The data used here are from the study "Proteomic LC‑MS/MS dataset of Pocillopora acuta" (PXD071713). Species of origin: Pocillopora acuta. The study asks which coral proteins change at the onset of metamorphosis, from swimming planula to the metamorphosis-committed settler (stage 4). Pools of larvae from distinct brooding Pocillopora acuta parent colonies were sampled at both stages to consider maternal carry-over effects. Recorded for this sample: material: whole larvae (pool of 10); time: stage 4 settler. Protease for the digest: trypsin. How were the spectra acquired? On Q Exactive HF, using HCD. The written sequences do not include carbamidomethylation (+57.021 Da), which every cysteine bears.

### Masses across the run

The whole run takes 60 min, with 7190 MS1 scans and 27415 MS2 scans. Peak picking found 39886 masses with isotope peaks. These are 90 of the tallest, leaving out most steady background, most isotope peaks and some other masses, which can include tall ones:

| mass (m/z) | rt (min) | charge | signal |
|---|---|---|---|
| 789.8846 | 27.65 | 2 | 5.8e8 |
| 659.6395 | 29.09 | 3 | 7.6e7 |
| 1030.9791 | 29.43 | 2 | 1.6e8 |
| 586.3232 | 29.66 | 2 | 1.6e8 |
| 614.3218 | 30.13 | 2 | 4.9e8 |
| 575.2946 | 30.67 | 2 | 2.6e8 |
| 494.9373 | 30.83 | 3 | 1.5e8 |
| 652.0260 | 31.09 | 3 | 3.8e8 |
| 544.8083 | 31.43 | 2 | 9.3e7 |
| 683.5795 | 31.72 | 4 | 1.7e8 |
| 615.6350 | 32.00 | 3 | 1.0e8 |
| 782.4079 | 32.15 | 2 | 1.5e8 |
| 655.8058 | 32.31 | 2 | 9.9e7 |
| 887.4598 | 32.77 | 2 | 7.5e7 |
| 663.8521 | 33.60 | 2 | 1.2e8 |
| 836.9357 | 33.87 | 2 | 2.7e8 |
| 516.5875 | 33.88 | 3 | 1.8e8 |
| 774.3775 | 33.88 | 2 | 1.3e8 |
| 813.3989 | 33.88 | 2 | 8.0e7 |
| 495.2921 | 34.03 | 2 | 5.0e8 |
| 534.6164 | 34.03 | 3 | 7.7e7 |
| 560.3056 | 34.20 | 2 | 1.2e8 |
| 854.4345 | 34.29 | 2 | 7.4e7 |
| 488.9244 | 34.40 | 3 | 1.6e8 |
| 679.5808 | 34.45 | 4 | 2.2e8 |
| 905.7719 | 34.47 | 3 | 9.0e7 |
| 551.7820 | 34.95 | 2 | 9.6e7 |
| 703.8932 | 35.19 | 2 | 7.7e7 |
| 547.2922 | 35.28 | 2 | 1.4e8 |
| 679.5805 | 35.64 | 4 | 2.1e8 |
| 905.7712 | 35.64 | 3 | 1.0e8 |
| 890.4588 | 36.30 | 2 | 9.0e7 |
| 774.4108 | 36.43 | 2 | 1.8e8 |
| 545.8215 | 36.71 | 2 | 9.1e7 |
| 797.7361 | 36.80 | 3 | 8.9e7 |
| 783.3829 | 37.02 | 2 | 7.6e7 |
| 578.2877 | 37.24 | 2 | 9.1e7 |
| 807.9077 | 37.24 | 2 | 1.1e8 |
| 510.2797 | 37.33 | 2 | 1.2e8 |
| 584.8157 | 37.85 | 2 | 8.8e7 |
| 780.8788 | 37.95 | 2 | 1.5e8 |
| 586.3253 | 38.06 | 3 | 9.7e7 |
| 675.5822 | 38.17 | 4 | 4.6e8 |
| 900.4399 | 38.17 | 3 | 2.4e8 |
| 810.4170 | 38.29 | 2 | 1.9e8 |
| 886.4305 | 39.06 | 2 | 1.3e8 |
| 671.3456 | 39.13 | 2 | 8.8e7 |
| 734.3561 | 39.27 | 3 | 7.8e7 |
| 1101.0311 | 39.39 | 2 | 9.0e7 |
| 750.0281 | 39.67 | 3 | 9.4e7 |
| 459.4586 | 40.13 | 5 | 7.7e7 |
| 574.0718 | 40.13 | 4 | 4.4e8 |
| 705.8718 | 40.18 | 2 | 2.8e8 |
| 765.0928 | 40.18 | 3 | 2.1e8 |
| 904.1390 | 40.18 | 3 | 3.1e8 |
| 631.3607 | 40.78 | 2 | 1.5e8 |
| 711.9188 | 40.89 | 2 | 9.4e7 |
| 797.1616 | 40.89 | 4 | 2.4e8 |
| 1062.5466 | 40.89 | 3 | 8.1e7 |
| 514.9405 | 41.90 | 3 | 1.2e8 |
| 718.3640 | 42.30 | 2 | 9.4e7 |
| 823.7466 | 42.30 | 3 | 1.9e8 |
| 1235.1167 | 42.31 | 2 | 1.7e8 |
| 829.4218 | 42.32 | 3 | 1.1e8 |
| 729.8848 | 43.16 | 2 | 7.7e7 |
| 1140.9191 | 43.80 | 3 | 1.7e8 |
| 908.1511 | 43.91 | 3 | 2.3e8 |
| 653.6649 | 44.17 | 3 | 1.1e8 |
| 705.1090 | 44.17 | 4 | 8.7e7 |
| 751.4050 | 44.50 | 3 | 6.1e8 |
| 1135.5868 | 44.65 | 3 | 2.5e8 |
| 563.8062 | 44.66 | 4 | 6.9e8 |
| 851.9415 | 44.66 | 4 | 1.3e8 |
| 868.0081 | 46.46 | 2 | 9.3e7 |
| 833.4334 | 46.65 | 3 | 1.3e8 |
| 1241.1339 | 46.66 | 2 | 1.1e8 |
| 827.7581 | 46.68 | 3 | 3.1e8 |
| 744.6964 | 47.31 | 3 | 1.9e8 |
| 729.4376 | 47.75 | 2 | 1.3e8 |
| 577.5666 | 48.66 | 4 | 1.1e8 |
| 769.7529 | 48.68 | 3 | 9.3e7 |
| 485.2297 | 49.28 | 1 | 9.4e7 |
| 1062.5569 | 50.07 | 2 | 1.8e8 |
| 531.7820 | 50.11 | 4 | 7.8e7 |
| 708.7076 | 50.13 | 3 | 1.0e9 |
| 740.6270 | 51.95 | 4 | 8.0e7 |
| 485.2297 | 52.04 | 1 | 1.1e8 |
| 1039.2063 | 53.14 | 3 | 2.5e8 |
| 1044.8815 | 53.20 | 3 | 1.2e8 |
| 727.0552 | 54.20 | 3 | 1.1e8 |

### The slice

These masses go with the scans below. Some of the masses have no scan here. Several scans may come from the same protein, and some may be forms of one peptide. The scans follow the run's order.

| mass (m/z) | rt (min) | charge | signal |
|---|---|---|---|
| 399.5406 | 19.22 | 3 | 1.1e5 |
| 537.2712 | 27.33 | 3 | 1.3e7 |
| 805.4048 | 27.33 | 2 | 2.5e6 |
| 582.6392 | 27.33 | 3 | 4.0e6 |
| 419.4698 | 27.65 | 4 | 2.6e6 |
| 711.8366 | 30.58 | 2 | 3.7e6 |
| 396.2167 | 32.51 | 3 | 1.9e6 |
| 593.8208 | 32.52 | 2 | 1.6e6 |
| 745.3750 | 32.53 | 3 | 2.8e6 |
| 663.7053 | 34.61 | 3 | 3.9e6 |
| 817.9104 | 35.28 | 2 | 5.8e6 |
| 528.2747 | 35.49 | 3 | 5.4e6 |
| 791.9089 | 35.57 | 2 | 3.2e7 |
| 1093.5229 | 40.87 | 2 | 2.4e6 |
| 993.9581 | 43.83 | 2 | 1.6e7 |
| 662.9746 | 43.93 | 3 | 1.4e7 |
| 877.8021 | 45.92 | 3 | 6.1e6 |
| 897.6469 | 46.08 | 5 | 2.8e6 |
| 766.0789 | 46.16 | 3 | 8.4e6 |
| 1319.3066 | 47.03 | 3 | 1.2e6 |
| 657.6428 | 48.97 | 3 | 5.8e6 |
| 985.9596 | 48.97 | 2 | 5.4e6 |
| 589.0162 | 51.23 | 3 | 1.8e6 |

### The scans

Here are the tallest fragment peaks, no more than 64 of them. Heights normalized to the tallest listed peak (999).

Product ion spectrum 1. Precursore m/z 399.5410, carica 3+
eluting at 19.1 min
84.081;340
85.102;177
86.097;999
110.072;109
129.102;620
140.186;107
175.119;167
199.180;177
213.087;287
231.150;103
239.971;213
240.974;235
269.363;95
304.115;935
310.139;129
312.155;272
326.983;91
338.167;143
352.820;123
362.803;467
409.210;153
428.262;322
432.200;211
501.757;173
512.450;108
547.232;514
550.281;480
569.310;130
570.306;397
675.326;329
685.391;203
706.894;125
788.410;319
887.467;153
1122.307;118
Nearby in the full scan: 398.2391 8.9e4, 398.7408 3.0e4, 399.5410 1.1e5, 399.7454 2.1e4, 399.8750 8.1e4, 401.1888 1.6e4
Fragment matches:
y1 +R 175.119
y3 +CP 432.200
y4 +D 547.232
y5 +K 675.326
y5++ 338.167
y6 +L 788.410
y7 +V 887.467
y8++ +D 501.757
y9++ +P 550.281
b3 +PPD 310.139
b4 +V 409.210
int(PDV) 312.155
immonium K-NH3 84.081
immonium L/I 86.097
Call: PPDVLKDCPR - 99%
From: Glutathione transferase (pdam_00021223, A0A3M6TQM7, Pocillopora damicornis)

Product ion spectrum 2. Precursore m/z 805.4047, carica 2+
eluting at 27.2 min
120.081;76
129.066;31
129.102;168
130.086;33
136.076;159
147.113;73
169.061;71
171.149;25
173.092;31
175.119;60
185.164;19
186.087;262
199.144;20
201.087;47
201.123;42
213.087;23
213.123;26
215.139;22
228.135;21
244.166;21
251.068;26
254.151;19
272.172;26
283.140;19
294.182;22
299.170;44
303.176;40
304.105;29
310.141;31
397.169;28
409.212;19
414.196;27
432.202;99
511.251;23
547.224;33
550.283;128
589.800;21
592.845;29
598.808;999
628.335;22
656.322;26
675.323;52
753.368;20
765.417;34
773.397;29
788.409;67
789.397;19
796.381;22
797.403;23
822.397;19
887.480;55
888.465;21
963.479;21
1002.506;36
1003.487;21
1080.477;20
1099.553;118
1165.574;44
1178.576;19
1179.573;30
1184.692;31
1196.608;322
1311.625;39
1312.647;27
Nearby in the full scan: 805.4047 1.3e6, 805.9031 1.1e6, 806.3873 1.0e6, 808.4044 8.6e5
Against scan 1, the neutral mass is about 413.19 Da heavier. The peaks in common include that scan's y1, y3, y4, y5, y6, y7 and y9++. Moved by the same mass: that scan's b4 to 822.397 (b8 here).
Fragment matches:
y1 +R 175.119
y2 +P 272.172
y3 +C 432.202
y4 +D 547.224
y5 +K 675.323
y6 +L 788.409
y7 +V 887.480
y8 +D 1002.506
y9 +P 1099.553
y9++ 550.283
y10 +P 1196.608
y10++ 598.808
y11 +D 1311.625
y11++ 656.322
b2 +GQ 186.087
b3 +L 299.170
b4 +D 414.196
b5 +P 511.251
b8 +PDV 822.397
b11++ +LKD 589.800
y10-NH3 1179.573
b2-NH3 169.061
b4-NH3 397.169
int(DP) 213.087
int(DPP) 310.141
Call: GQLDPPDVLKDCPR - 99%
From: Glutathione transferase (pdam_00021223, A0A3M6TQM7, Pocillopora damicornis)

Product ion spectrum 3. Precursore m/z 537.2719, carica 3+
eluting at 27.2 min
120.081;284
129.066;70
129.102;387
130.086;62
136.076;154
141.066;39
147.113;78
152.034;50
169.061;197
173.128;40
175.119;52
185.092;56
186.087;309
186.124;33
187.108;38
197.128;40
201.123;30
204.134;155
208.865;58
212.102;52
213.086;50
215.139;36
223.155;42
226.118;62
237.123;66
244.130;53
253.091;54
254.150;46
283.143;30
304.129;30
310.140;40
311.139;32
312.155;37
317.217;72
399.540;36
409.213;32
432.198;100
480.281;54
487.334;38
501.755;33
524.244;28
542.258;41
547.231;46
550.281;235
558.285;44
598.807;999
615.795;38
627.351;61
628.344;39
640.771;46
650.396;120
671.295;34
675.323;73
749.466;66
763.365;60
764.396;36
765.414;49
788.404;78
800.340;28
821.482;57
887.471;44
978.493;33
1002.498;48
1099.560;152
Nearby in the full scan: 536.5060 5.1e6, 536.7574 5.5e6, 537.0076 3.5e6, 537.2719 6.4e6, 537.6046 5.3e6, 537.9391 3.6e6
The same neutral mass as scan 2, in a different charge state and at about the same time. The peaks in common include that scan's y4, y5, y6, y7, y8, y9, y9++ and y10++.
Fragment matches:
y1 +R 175.119
y3 +CP 432.198
y4 +D 547.231
y5 +K 675.323
y6 +L 788.404
y7 +V 887.471
y8 +D 1002.498
y8++ 501.755
y9 +P 1099.560
y9++ 550.281
y10++ +P 598.807
b2 +GQ 186.087
b2-NH3 169.061
int(DP-CO) 185.092
int(DP) 213.086
int(KD) 244.130
int(DPP) 310.140
int(PDV) 312.155
Call: GQLDPPDVLKDCPR - 99%
From: Glutathione transferase (pdam_00021223, A0A3M6TQM7, Pocillopora damicornis)

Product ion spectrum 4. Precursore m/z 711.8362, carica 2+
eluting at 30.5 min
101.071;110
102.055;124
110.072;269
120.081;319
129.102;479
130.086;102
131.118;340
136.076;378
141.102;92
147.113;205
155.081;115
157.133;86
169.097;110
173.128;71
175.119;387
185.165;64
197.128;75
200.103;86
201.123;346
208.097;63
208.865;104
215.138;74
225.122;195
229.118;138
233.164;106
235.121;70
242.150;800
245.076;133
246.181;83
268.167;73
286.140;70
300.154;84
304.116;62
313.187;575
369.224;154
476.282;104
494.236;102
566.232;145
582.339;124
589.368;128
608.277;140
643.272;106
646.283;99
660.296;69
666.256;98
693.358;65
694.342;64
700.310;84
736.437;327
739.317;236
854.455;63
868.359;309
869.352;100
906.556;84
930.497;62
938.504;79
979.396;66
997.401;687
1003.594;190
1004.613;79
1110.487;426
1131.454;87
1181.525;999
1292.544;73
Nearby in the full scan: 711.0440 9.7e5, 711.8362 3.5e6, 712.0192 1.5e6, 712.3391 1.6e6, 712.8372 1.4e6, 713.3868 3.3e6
Fragment matches:
y1 +R 175.119
y4 +GFD 494.236
y5 +N 608.277
y6 +M 739.317
y7 +E 868.359
y8 +E 997.401
y9 +I 1110.487
y10 +A 1181.525
b2 +LQ 242.150
b3 +A 313.187
y8-H2O 979.396
y11-NH3 1292.544
y11-H2O++ 646.283
b2-NH3 225.122
int(QA) 200.103
immonium Q 101.071
immonium E 102.055
immonium F 120.081
Call: LQAIEEMNGFDR - 99%
From: DUF19 domain-containing protein (pdam_00017241, A0A3M6UB29, Pocillopora damicornis)

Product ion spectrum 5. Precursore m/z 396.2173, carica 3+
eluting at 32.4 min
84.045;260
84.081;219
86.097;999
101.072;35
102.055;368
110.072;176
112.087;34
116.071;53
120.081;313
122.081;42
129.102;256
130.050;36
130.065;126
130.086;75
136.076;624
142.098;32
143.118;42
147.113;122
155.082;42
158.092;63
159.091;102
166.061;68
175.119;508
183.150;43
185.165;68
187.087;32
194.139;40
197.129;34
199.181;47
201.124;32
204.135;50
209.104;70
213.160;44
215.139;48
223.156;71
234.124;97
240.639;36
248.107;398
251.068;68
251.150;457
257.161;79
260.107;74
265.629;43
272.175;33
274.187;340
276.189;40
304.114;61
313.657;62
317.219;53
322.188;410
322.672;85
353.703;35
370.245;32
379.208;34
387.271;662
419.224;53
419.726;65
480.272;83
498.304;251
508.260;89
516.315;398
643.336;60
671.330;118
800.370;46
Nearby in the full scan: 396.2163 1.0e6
Fragment matches:
y1 +R 175.119
y2 +V 274.187
y3 +L 387.271
y3++ 194.139
y4 +E 516.315
b2 +LH 251.150
b3 +A 322.188
b5 +WY 671.330
b6 +E 800.370
y1-NH3 158.092
y2-NH3 257.161
y3-NH3 370.245
y4-H2O 498.304
a2 223.156
a5 643.336
int(LV-CO) 185.165
int(HA) 209.104
int(LV) 213.160
immonium E-H2O 84.045
immonium L/I 86.097
immonium E 102.055
immonium H 110.072
immonium R-NH3 112.087
immonium Y 136.076
immonium W 159.091
Call: LHAWYELVR - 99%
From: Glutathione transferase (pdam_00021223, A0A3M6TQM7, Pocillopora damicornis)

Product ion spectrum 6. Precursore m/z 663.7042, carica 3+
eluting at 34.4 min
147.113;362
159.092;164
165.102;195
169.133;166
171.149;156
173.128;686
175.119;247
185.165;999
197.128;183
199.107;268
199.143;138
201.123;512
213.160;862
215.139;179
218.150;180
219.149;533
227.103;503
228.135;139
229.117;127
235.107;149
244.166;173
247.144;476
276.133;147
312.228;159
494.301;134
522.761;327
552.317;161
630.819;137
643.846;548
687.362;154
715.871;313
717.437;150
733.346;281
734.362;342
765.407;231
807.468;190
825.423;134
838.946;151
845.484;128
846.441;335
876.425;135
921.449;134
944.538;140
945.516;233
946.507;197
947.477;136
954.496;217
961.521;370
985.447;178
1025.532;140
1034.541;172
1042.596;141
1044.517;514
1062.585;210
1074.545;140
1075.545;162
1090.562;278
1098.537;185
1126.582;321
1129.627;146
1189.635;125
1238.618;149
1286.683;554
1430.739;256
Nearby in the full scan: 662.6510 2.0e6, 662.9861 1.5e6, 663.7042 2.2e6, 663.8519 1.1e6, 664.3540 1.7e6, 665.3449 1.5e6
Fragment matches:
y1 +K 147.113
y8 961.521
y9 +E 1090.562
y10 +V 1189.635
y11 +P 1286.683
y11++ 643.846
y12++ +S 687.362
y13 +G 1430.739
y13++ 715.871
y14++ +V 765.407
y15++ +F 838.946
b2 +IV 213.160
b3 +V 312.228
a2 185.165
Call: IVVFVGSPVETDEKELVK isolated at M+1 - 99%
From: 26S proteasome non-ATPase regulatory subunit 4 (pdam_00003555, A0A3M6VAZ3, Pocillopora damicornis)

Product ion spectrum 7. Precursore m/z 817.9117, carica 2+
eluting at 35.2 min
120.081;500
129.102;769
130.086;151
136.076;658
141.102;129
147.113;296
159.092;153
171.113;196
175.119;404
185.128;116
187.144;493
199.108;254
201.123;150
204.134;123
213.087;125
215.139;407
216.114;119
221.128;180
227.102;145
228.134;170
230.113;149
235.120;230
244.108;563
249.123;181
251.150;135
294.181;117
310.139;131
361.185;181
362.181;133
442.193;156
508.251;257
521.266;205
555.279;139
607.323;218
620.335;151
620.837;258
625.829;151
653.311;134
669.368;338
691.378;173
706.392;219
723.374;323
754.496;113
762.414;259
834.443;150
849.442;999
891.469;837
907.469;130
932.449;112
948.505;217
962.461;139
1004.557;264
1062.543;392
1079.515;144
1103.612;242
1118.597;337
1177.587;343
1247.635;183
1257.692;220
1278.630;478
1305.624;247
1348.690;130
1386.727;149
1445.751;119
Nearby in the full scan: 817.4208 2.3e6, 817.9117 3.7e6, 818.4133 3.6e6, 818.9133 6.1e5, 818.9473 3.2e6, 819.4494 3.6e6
Fragment matches:
y1 +R 175.119
y5 521.266
y6 +V 620.335
y7 +A 691.378
y8 +A 762.414
y9 +S 849.442
y10 +V 948.505
y11 +N 1062.543
y12 +D 1177.587
y13 +T 1278.630
b2 +GW 244.108
a2 216.114
int(SAA) 230.113
immonium W 159.092
Call: GWLTDNVSAAVASSTR - 99%
From: Triosephosphate isomerase (pdam_00011133, A0A3M6U3T0, Pocillopora damicornis)

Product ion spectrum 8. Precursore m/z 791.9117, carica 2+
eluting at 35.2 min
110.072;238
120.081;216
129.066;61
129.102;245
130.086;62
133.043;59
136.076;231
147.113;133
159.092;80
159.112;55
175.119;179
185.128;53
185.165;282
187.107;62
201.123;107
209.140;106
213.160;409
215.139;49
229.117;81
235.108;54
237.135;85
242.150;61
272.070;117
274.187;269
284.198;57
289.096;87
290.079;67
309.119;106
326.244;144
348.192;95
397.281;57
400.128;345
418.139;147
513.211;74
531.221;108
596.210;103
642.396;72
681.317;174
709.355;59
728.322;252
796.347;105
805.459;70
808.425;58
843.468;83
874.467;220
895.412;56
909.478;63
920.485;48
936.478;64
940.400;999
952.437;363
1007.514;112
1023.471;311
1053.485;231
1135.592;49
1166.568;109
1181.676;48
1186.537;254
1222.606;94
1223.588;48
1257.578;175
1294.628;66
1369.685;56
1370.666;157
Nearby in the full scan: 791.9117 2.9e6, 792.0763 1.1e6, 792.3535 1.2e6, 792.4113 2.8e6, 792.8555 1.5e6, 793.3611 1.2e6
Fragment matches:
y1 +R 175.119
y2 +V 274.187
y5 +YED 681.317
y6 +D 796.347
y7 +V 895.412
y8 +G 952.437
y9 +A 1023.471
y10 +Y 1186.537
y11 +A 1257.578
y12 +L 1370.666
b2 +LV 213.160
b3 +L 326.244
b4 +A 397.281
a2 185.165
int(VLA) 284.198
int(LAY) 348.192
immonium Y 136.076
Call: LVLAYAGVDYEDVR - 99%
From: Glutathione transferase (pdam_00021223, A0A3M6TQM7, Pocillopora damicornis)

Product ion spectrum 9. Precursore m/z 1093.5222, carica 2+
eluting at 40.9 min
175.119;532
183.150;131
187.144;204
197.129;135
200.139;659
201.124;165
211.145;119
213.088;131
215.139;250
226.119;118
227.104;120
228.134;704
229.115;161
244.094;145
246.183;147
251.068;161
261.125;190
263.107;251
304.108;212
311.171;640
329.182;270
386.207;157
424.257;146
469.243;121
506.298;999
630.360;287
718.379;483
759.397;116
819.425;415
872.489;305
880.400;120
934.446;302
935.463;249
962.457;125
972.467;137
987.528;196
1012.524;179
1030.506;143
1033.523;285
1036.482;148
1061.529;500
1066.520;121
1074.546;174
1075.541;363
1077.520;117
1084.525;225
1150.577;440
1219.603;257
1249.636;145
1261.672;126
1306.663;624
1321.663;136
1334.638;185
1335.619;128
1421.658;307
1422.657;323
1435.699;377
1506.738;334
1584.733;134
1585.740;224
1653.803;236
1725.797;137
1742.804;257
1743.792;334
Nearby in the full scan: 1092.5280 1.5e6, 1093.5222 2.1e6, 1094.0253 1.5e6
Fragment matches:
y1 +R 175.119
y5 630.360
y6 +E 759.397
y7 +L 872.489
y8 +D 987.528
y9 +Y 1150.577
y10 +V 1249.636
y11 +G 1306.663
y12 +E 1435.699
y13 +A 1506.738
y14 +F 1653.803
b2 +AK 200.139
b4 +AD 386.207
b8 880.400
b10 +GV 1036.482
b5-CH4SO 469.243
precursor-CH4SO++ 1061.529
precursor-H2O++ 1084.525
Call: AKADM[Oxidation]FAEGVYDLENEIVR - 99%
From: Glutathione transferase (pdam_00021223, A0A3M6TQM7, Pocillopora damicornis)

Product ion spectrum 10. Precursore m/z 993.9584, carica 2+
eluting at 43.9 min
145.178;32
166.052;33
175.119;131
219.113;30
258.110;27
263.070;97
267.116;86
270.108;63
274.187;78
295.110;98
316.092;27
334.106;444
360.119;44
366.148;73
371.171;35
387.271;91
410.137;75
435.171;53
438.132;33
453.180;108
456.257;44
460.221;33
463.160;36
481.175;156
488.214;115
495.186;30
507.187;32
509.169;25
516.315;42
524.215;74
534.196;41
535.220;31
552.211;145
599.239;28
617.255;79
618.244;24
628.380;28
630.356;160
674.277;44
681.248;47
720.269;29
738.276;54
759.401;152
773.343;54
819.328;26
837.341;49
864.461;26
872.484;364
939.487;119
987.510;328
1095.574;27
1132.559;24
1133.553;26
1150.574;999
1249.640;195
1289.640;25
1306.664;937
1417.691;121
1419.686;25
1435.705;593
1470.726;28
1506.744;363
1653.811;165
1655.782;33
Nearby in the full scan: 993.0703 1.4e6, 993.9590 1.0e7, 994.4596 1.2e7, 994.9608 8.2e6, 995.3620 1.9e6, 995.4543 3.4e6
Compared with scan 9, this peptide measures about 199.13 Da lighter. Recurring here: scan 9's y7, y8, y9, y10, y11, y12, y13 and y14. Moved by the same mass: that scan's b10 to 837.341 (b8 here).
Fragment matches:
y1 +R 175.119
y2 +V 274.187
y3 +I 387.271
y4 +E 516.315
y5 +N 630.356
y6 +E 759.401
y7 +L 872.484
y8 +D 987.510
y9 +Y 1150.574
y10 +V 1249.640
y11 +G 1306.664
y12 +E 1435.705
y13 +A 1506.744
y14 +F 1653.811
b3 +ADM[Oxidation] 334.106
b4 +F 481.175
b5 +A 552.211
b6 +E 681.248
b7 +G 738.276
b8 +V 837.341
y9-H2O 1132.559
y9-NH3 1133.553
y11-NH3 1289.640
y12-H2O 1417.691
b3-CH4SO 270.108
b3-H2O 316.092
b4-H2O 463.160
b5-CH4SO 488.214
b5-H2O 534.196
b6-CH4SO 617.255
b7-CH4SO 674.277
b7-H2O 720.269
b8-CH4SO 773.343
b8-H2O 819.328
a4 453.180
a5 524.215
int(FA) 219.113
int(AEG) 258.110
int(DM[Oxidation]) 263.070
int(M[Oxidation]F-CO) 267.116
int(M[Oxidation]F) 295.110
int(M[Oxidation]FA) 366.148
int(DM[Oxidation]F) 410.137
Call: ADM[Oxidation]FAEGVYDLENEIVR - 99%
From: Glutathione transferase (pdam_00021223, A0A3M6TQM7, Pocillopora damicornis)

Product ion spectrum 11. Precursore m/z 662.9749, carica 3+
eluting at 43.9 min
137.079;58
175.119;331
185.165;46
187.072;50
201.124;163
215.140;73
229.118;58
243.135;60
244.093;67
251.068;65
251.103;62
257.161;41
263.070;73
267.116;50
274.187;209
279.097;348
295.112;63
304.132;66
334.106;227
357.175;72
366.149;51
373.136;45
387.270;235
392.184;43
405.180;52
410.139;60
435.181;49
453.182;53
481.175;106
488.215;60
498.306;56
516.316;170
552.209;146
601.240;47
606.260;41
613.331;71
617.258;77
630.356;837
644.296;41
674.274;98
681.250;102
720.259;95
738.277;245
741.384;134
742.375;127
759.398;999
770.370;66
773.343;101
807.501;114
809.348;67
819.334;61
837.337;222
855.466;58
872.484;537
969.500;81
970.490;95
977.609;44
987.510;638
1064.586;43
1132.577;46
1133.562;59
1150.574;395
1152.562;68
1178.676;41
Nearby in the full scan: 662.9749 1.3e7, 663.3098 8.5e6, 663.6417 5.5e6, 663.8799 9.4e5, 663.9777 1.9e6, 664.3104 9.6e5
Same neutral mass as scan 10, at another charge and at about the same time. The peaks in common include that scan's y2, y3, y4, y5, y6, y7, y8 and y9.
Fragment matches:
y1 +R 175.119
y2 +V 274.187
y3 +I 387.270
y4 +E 516.316
y5 +N 630.356
y6 +E 759.398
y7 +L 872.484
y8 +D 987.510
y9 +Y 1150.574
b2 +AD 187.072
b3 +M[Oxidation] 334.106
b4 +F 481.175
b5 +A 552.209
b6 +E 681.250
b7 +G 738.277
b8 +V 837.337
y2-NH3 257.161
y4-H2O 498.306
y5-NH3 613.331
y6-H2O 741.384
y6-NH3 742.375
y8-H2O 969.500
y8-NH3 970.490
b5-CH4SO 488.215
b6-CH4SO 617.258
b7-CH4SO 674.274
b7-H2O 720.259
b8-CH4SO 773.343
b8-H2O 819.334
a4 453.182
a8 809.348
int(DL-CO) 201.124
int(LE-CO) 215.140
int(DL) 229.118
int(LE) 243.135
int(EN) 244.093
int(YD-CO) 251.103
int(DM[Oxidation]) 263.070
int(M[Oxidation]F-CO) 267.116
int(YD) 279.097
int(M[Oxidation]F) 295.112
int(LEN) 357.175
int(M[Oxidation]FA) 366.149
int(ENE) 373.136
int(YDL) 392.184
int(FAEG) 405.180
int(DM[Oxidation]F) 410.139
Call: ADM[Oxidation]FAEGVYDLENEIVR - 99%
From: Glutathione transferase (pdam_00021223, A0A3M6TQM7, Pocillopora damicornis)

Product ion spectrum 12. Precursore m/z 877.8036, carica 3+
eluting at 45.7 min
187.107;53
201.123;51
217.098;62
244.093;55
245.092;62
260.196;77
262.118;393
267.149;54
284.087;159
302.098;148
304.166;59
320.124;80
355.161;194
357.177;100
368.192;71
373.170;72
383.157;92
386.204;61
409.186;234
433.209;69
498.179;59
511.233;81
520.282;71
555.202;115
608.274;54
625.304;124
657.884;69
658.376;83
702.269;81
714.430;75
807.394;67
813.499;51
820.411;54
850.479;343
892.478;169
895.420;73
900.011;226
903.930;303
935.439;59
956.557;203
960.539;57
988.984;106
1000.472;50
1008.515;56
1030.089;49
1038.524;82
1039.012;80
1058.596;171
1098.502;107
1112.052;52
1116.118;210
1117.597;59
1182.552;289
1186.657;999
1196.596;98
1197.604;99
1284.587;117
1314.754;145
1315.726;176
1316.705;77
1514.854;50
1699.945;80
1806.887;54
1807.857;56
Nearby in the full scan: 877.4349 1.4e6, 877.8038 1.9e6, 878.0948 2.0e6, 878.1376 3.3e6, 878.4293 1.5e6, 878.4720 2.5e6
Fragment matches:
y6 714.430
y7 +V 813.499
y10 +PEF 1186.657
y11 +K 1314.754
y11++ 657.884
y13 +SL 1514.854
y16 +GGA 1699.945
y16++ 850.479
y17++ +V 900.011
y18++ +L 956.557
y19++ +F 1030.089
y20++ +G 1058.596
y21++ +D 1116.118
b3 +EGD 302.098
b3-H2O 284.087
b4-H2O 383.157
b5-H2O 498.179
b6-H2O 555.202
b7-H2O 702.269
int(SL) 201.123
int(DGF) 320.124
int(DGFL) 433.209
Call: EGDVDGFLVGGASLKPEFVQIINAR - 90%
From: Triosephosphate isomerase (pdam_00011133, A0A3M6U3T0, Pocillopora damicornis)

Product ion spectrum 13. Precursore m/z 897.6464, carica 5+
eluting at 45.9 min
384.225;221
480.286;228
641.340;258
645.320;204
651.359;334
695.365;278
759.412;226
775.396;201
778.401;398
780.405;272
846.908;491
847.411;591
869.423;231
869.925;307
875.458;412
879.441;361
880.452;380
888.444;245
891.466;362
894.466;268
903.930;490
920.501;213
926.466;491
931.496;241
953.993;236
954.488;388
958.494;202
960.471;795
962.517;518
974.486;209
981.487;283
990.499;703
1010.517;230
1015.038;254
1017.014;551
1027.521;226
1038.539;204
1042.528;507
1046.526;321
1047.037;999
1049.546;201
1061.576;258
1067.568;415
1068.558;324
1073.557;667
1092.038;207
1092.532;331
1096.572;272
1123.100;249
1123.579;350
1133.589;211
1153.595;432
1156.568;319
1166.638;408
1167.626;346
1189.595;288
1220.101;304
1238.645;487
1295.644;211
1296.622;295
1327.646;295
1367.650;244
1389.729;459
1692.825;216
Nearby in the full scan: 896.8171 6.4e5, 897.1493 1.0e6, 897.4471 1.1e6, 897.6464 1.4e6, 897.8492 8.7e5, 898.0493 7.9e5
Fragment matches: no assignments
Call: no peptide assigned

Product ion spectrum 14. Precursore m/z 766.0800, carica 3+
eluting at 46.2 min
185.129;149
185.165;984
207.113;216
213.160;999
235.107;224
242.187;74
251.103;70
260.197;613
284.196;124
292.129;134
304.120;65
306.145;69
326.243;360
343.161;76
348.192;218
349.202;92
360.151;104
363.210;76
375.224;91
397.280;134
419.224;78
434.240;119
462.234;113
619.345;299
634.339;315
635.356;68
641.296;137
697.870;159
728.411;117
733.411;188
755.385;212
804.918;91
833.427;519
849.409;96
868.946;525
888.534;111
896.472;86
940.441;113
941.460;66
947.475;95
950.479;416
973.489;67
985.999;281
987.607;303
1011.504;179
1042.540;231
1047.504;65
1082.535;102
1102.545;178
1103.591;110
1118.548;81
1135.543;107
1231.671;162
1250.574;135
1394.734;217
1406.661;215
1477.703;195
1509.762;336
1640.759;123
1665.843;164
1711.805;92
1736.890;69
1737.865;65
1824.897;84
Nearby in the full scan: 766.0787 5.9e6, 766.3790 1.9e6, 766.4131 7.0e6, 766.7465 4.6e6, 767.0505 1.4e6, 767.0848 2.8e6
Against scan 8, the neutral mass is about 713.41 Da heavier. Recurring here: that scan's b2, b3 and b4. Shifted by that mass: scan 8's y1 to 888.534 (y7 here), y2 to 987.607 (y8 here), y5 to 1394.734 (y11 here), y6 to 1509.762 (y12 here), y8 to 1665.843 (y14 here).
Fragment matches:
y2 +LK 260.197
y3 +D 375.224
y5 +PF 619.345
y7 +RI 888.534
y8 +V 987.607
y10 +ED 1231.671
y11 +Y 1394.734
y11++ 697.870
y12 +D 1509.762
y12++ 755.385
y13++ +V 804.918
y14 +G 1665.843
y14++ 833.427
y15 +A 1736.890
y15++ 868.946
y16++ +Y 950.479
y17++ +A 985.999
y18++ +L 1042.540
b2 +LV 213.160
b3 +L 326.243
b4 +A 397.280
y2-H2O 242.187
a2 185.165
int(LA) 185.129
int(AY-CO) 207.113
int(AY) 235.107
int(VLA) 284.196
int(YAG) 292.129
int(AYA) 306.145
int(AGVD) 343.161
int(LAY) 348.192
Call: LVLAYAGVDYEDVRIPFDLK - 99%
From: Glutathione transferase (pdam_00021223, A0A3M6TQM7, Pocillopora damicornis)

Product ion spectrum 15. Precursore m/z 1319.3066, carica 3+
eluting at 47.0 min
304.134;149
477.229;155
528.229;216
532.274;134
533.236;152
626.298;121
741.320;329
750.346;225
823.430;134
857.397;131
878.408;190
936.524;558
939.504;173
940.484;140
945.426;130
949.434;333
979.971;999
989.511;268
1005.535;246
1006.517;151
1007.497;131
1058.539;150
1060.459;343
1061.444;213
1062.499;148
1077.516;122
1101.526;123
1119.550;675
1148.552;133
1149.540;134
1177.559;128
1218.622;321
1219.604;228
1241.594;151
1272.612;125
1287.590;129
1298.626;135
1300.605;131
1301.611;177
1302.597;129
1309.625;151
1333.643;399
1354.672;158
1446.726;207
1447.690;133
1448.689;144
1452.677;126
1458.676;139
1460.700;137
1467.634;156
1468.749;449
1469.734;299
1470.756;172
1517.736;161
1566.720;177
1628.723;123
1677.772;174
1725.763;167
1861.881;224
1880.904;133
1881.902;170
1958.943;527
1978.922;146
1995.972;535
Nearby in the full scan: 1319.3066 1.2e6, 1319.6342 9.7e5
Fragment matches:
y4 477.229
y6 +CL 750.346
y7 +Q 878.408
y8 +A 949.434
y10 +GL 1119.550
y11 +V 1218.622
y12 +D 1333.643
y13 +L 1446.726
y14 +A 1517.736
y15 +C 1677.772
y17 +PS 1861.881
y18 +P 1958.943
y18++ 979.971
y24++ 1300.605
b7 823.430
b8 +L 936.524
b13 1468.749
b18 1995.972
y10-H2O 1101.526
y27-NH3++ 1452.677
b18-NH3 1978.922
b24-NH3++ 1302.597
int(PSVED) 528.229
int(PSSFN) 533.236
int(PPSCAL) 626.298
Call: YKLGFDVLPSSFNPSVEDPPSCALDVGLAQCLQDSK isolated at M+2 - 90%
From: DUF19 domain-containing protein (pdam_00017241, A0A3M6UB29, Pocillopora damicornis)

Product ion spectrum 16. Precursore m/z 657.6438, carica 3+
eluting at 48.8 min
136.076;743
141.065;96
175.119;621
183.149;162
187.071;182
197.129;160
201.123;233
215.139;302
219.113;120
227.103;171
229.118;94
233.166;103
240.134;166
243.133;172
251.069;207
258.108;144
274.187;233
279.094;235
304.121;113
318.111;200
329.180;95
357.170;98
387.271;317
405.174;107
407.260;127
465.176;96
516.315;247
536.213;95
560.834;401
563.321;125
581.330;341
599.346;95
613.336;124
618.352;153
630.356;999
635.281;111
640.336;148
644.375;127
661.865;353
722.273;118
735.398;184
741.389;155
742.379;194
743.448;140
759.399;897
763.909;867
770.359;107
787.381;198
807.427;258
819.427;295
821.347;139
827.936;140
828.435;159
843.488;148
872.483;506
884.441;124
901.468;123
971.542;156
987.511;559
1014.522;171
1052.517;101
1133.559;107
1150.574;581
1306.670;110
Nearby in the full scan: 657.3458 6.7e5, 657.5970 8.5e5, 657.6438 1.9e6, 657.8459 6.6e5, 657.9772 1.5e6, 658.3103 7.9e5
Relative to scan 10, the neutral mass is about 15.99 Da lighter. Recurring here: that scan's y3, y4, y5, y6, y7, y8, y9 and y11. Shifted by that mass: scan 10's b3 to 318.111, b4 to 465.176, b5 to 536.213, b8 to 821.347.
Fragment matches:
y1 +R 175.119
y2 +V 274.187
y3 +I 387.271
y4 +E 516.315
y5 +N 630.356
y6 +E 759.399
y7 +L 872.483
y8 +D 987.511
y9 +Y 1150.574
y11 +GV 1306.670
b2 +AD 187.071
b3 +M 318.111
b4 +F 465.176
b5 +A 536.213
b8 +EGV 821.347
y5-NH3 613.336
y6-H2O 741.389
y6-NH3 742.379
int(DL-CO) 201.123
int(LE-CO) 215.139
int(FA) 219.113
int(DL) 229.118
int(LE) 243.133
int(AEG) 258.108
int(FAEG) 405.174
immonium Y 136.076
Call: ADMFAEGVYDLENEIVR - 99%
From: Glutathione transferase (pdam_00021223, A0A3M6TQM7, Pocillopora damicornis)

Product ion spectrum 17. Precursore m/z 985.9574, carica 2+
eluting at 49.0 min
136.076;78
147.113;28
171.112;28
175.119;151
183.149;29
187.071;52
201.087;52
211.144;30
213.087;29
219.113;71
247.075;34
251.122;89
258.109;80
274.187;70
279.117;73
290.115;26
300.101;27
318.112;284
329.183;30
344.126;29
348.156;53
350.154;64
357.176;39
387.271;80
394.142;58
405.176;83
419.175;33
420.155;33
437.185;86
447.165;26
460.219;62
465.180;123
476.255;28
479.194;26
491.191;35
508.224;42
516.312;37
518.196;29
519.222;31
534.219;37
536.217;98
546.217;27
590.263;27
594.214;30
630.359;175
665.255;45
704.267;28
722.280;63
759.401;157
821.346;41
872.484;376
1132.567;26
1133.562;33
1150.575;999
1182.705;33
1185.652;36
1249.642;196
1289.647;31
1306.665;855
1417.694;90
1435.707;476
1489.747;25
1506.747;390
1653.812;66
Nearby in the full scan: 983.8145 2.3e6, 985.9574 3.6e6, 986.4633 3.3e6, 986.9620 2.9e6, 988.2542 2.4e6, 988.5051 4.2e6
Same neutral mass as scan 16, at another charge and at about the same time. The peaks in common include that scan's y2, y3, y4, y5, y6, y7, y9 and y11.
Fragment matches:
y1 +R 175.119
y2 +V 274.187
y3 +I 387.271
y4 +E 516.312
y5 +N 630.359
y6 +E 759.401
y7 +L 872.484
y9 +YD 1150.575
y10 +V 1249.642
y11 +G 1306.665
y12 +E 1435.707
y13 +A 1506.747
y14 +F 1653.812
b2 +AD 187.071
b3 +M 318.112
b4 +F 465.180
b5 +A 536.217
b6 +E 665.255
b7 +G 722.280
b8 +V 821.346
y9-H2O 1132.567
y11-NH3 1289.647
y12-H2O 1417.694
b3-H2O 300.101
b4-H2O 447.165
b7-H2O 704.267
a3 290.115
a4 437.185
a5 508.224
int(AE) 201.087
int(FA) 219.113
int(DM) 247.075
int(MF-CO) 251.122
int(AEG) 258.109
int(MF) 279.117
int(FAE) 348.156
int(MFA) 350.154
int(LEN) 357.176
int(DMF) 394.142
int(FAEG) 405.176
int(MFAE) 479.194
immonium Y 136.076
y9-H2O iso1 1133.562
Call: ADMFAEGVYDLENEIVR - 99%
From: Glutathione transferase (pdam_00021223, A0A3M6TQM7, Pocillopora damicornis)

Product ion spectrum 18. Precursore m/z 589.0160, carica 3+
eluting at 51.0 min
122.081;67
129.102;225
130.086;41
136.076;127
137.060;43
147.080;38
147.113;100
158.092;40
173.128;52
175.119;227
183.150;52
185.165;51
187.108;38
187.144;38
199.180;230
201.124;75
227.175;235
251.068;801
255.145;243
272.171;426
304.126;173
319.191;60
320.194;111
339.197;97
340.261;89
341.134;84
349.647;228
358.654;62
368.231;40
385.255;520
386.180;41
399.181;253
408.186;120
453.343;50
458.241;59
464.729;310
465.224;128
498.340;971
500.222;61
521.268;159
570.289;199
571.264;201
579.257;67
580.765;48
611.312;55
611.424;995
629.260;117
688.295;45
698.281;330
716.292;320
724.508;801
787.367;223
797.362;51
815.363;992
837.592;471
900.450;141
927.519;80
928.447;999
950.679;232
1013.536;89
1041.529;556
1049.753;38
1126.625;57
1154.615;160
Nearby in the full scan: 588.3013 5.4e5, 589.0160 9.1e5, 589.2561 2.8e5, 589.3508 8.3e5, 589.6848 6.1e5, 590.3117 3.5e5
Fragment matches:
y1 +R 175.119
y2 +P 272.171
y3 +I 385.255
y4 +L 498.340
y5 +L 611.424
y6 +L 724.508
y7 +L 837.592
y8 +L 950.679
y9 +V 1049.753
b4 386.180
b5 +N 500.222
b6 +E 629.260
b7 +S 716.292
b7++ 358.654
b8 +V 815.363
b8++ 408.186
b9 +L 928.447
b9++ 464.729
b10 +L 1041.529
b10++ 521.268
b11 +L 1154.615
y1-NH3 158.092
y2-NH3 255.145
y3-NH3 368.231
b7-H2O 698.281
b7-H2O++ 349.647
b8-H2O 797.362
b8-H2O++ 399.181
a8 787.367
a9 900.450
a10 1013.536
a11 1126.625
int(SV) 187.108
int(LL-CO) 199.180
int(LL) 227.175
int(LLL) 340.261
int(LLLL) 453.343
Call: RGGDNESVLLLLLIPR - 99%
From: Dynactin subunit 1 (pdam_00015228, A0A3M6TAU5, Pocillopora damicornis)

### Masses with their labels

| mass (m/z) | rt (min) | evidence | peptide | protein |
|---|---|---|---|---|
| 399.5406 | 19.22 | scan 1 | PPDVLKDCPR | Glutathione transferase (A0A3M6TQM7) |
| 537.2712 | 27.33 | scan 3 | GQLDPPDVLKDCPR | Glutathione transferase (A0A3M6TQM7) |
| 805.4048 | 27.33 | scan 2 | GQLDPPDVLKDCPR | Glutathione transferase (A0A3M6TQM7) |
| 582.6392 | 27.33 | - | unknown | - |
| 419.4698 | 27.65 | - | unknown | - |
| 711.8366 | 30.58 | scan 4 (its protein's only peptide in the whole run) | LQAIEEMNGFDR | DUF19 domain-containing protein (A0A3M6UB29) (rests on one peptide) |
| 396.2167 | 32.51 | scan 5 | LHAWYELVR | Glutathione transferase (A0A3M6TQM7) |
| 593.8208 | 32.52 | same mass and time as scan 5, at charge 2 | LHAWYELVR | Glutathione transferase (A0A3M6TQM7) |
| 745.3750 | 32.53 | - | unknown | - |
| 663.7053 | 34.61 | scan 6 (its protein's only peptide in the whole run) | IVVFVGSPVETDEKELVK isolated at M+1 | 26S proteasome non-ATPase regulatory subunit 4 (A0A3M6VAZ3) (rests on one peptide) |
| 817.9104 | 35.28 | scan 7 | GWLTDNVSAAVASSTR | Triosephosphate isomerase (A0A3M6U3T0) |
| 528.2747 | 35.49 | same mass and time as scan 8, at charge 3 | LVLAYAGVDYEDVR | Glutathione transferase (A0A3M6TQM7) |
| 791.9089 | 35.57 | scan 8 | LVLAYAGVDYEDVR | Glutathione transferase (A0A3M6TQM7) |
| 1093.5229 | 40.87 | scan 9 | AKADM[Oxidation]FAEGVYDLENEIVR | Glutathione transferase (A0A3M6TQM7) |
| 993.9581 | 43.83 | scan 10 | ADM[Oxidation]FAEGVYDLENEIVR | Glutathione transferase (A0A3M6TQM7) |
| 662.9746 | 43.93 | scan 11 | ADM[Oxidation]FAEGVYDLENEIVR | Glutathione transferase (A0A3M6TQM7) |
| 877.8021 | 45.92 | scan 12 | EGDVDGFLVGGASLKPEFVQIINAR | Triosephosphate isomerase (A0A3M6U3T0) |
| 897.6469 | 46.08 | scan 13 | unknown | - |
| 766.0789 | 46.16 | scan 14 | LVLAYAGVDYEDVRIPFDLK | Glutathione transferase (A0A3M6TQM7) |
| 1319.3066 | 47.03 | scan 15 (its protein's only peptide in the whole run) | YKLGFDVLPSSFNPSVEDPPSCALDVGLAQCLQDSK isolated at M+2 | DUF19 domain-containing protein (A0A3M6UB29) (rests on one peptide) |
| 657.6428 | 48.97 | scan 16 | ADMFAEGVYDLENEIVR | Glutathione transferase (A0A3M6TQM7) |
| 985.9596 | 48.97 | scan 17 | ADMFAEGVYDLENEIVR | Glutathione transferase (A0A3M6TQM7) |
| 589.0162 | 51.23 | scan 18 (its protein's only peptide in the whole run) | RGGDNESVLLLLLIPR | Dynactin subunit 1 (A0A3M6TAU5) (rests on one peptide) |

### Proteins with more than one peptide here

- Scans 1, 2, 3, 5, 8, 9, 10, 11, 14, 16 and 17: 7 peptides of Glutathione transferase (pdam_00021223, A0A3M6TQM7, Pocillopora damicornis). These scans cover residues 21-40, 93-111, 173-186 and 422-430 of its 451 residues.
- Scans 4 and 15: 2 peptides of DUF19 domain-containing protein (pdam_00017241, A0A3M6UB29, Pocillopora damicornis). These scans cover residues 59-94 and 145-156 of its 234 residues.
- Scans 7 and 12: 2 peptides of Triosephosphate isomerase (pdam_00011133, A0A3M6U3T0, Pocillopora damicornis). These scans cover residues 252-267 and 285-309 of its 310 residues.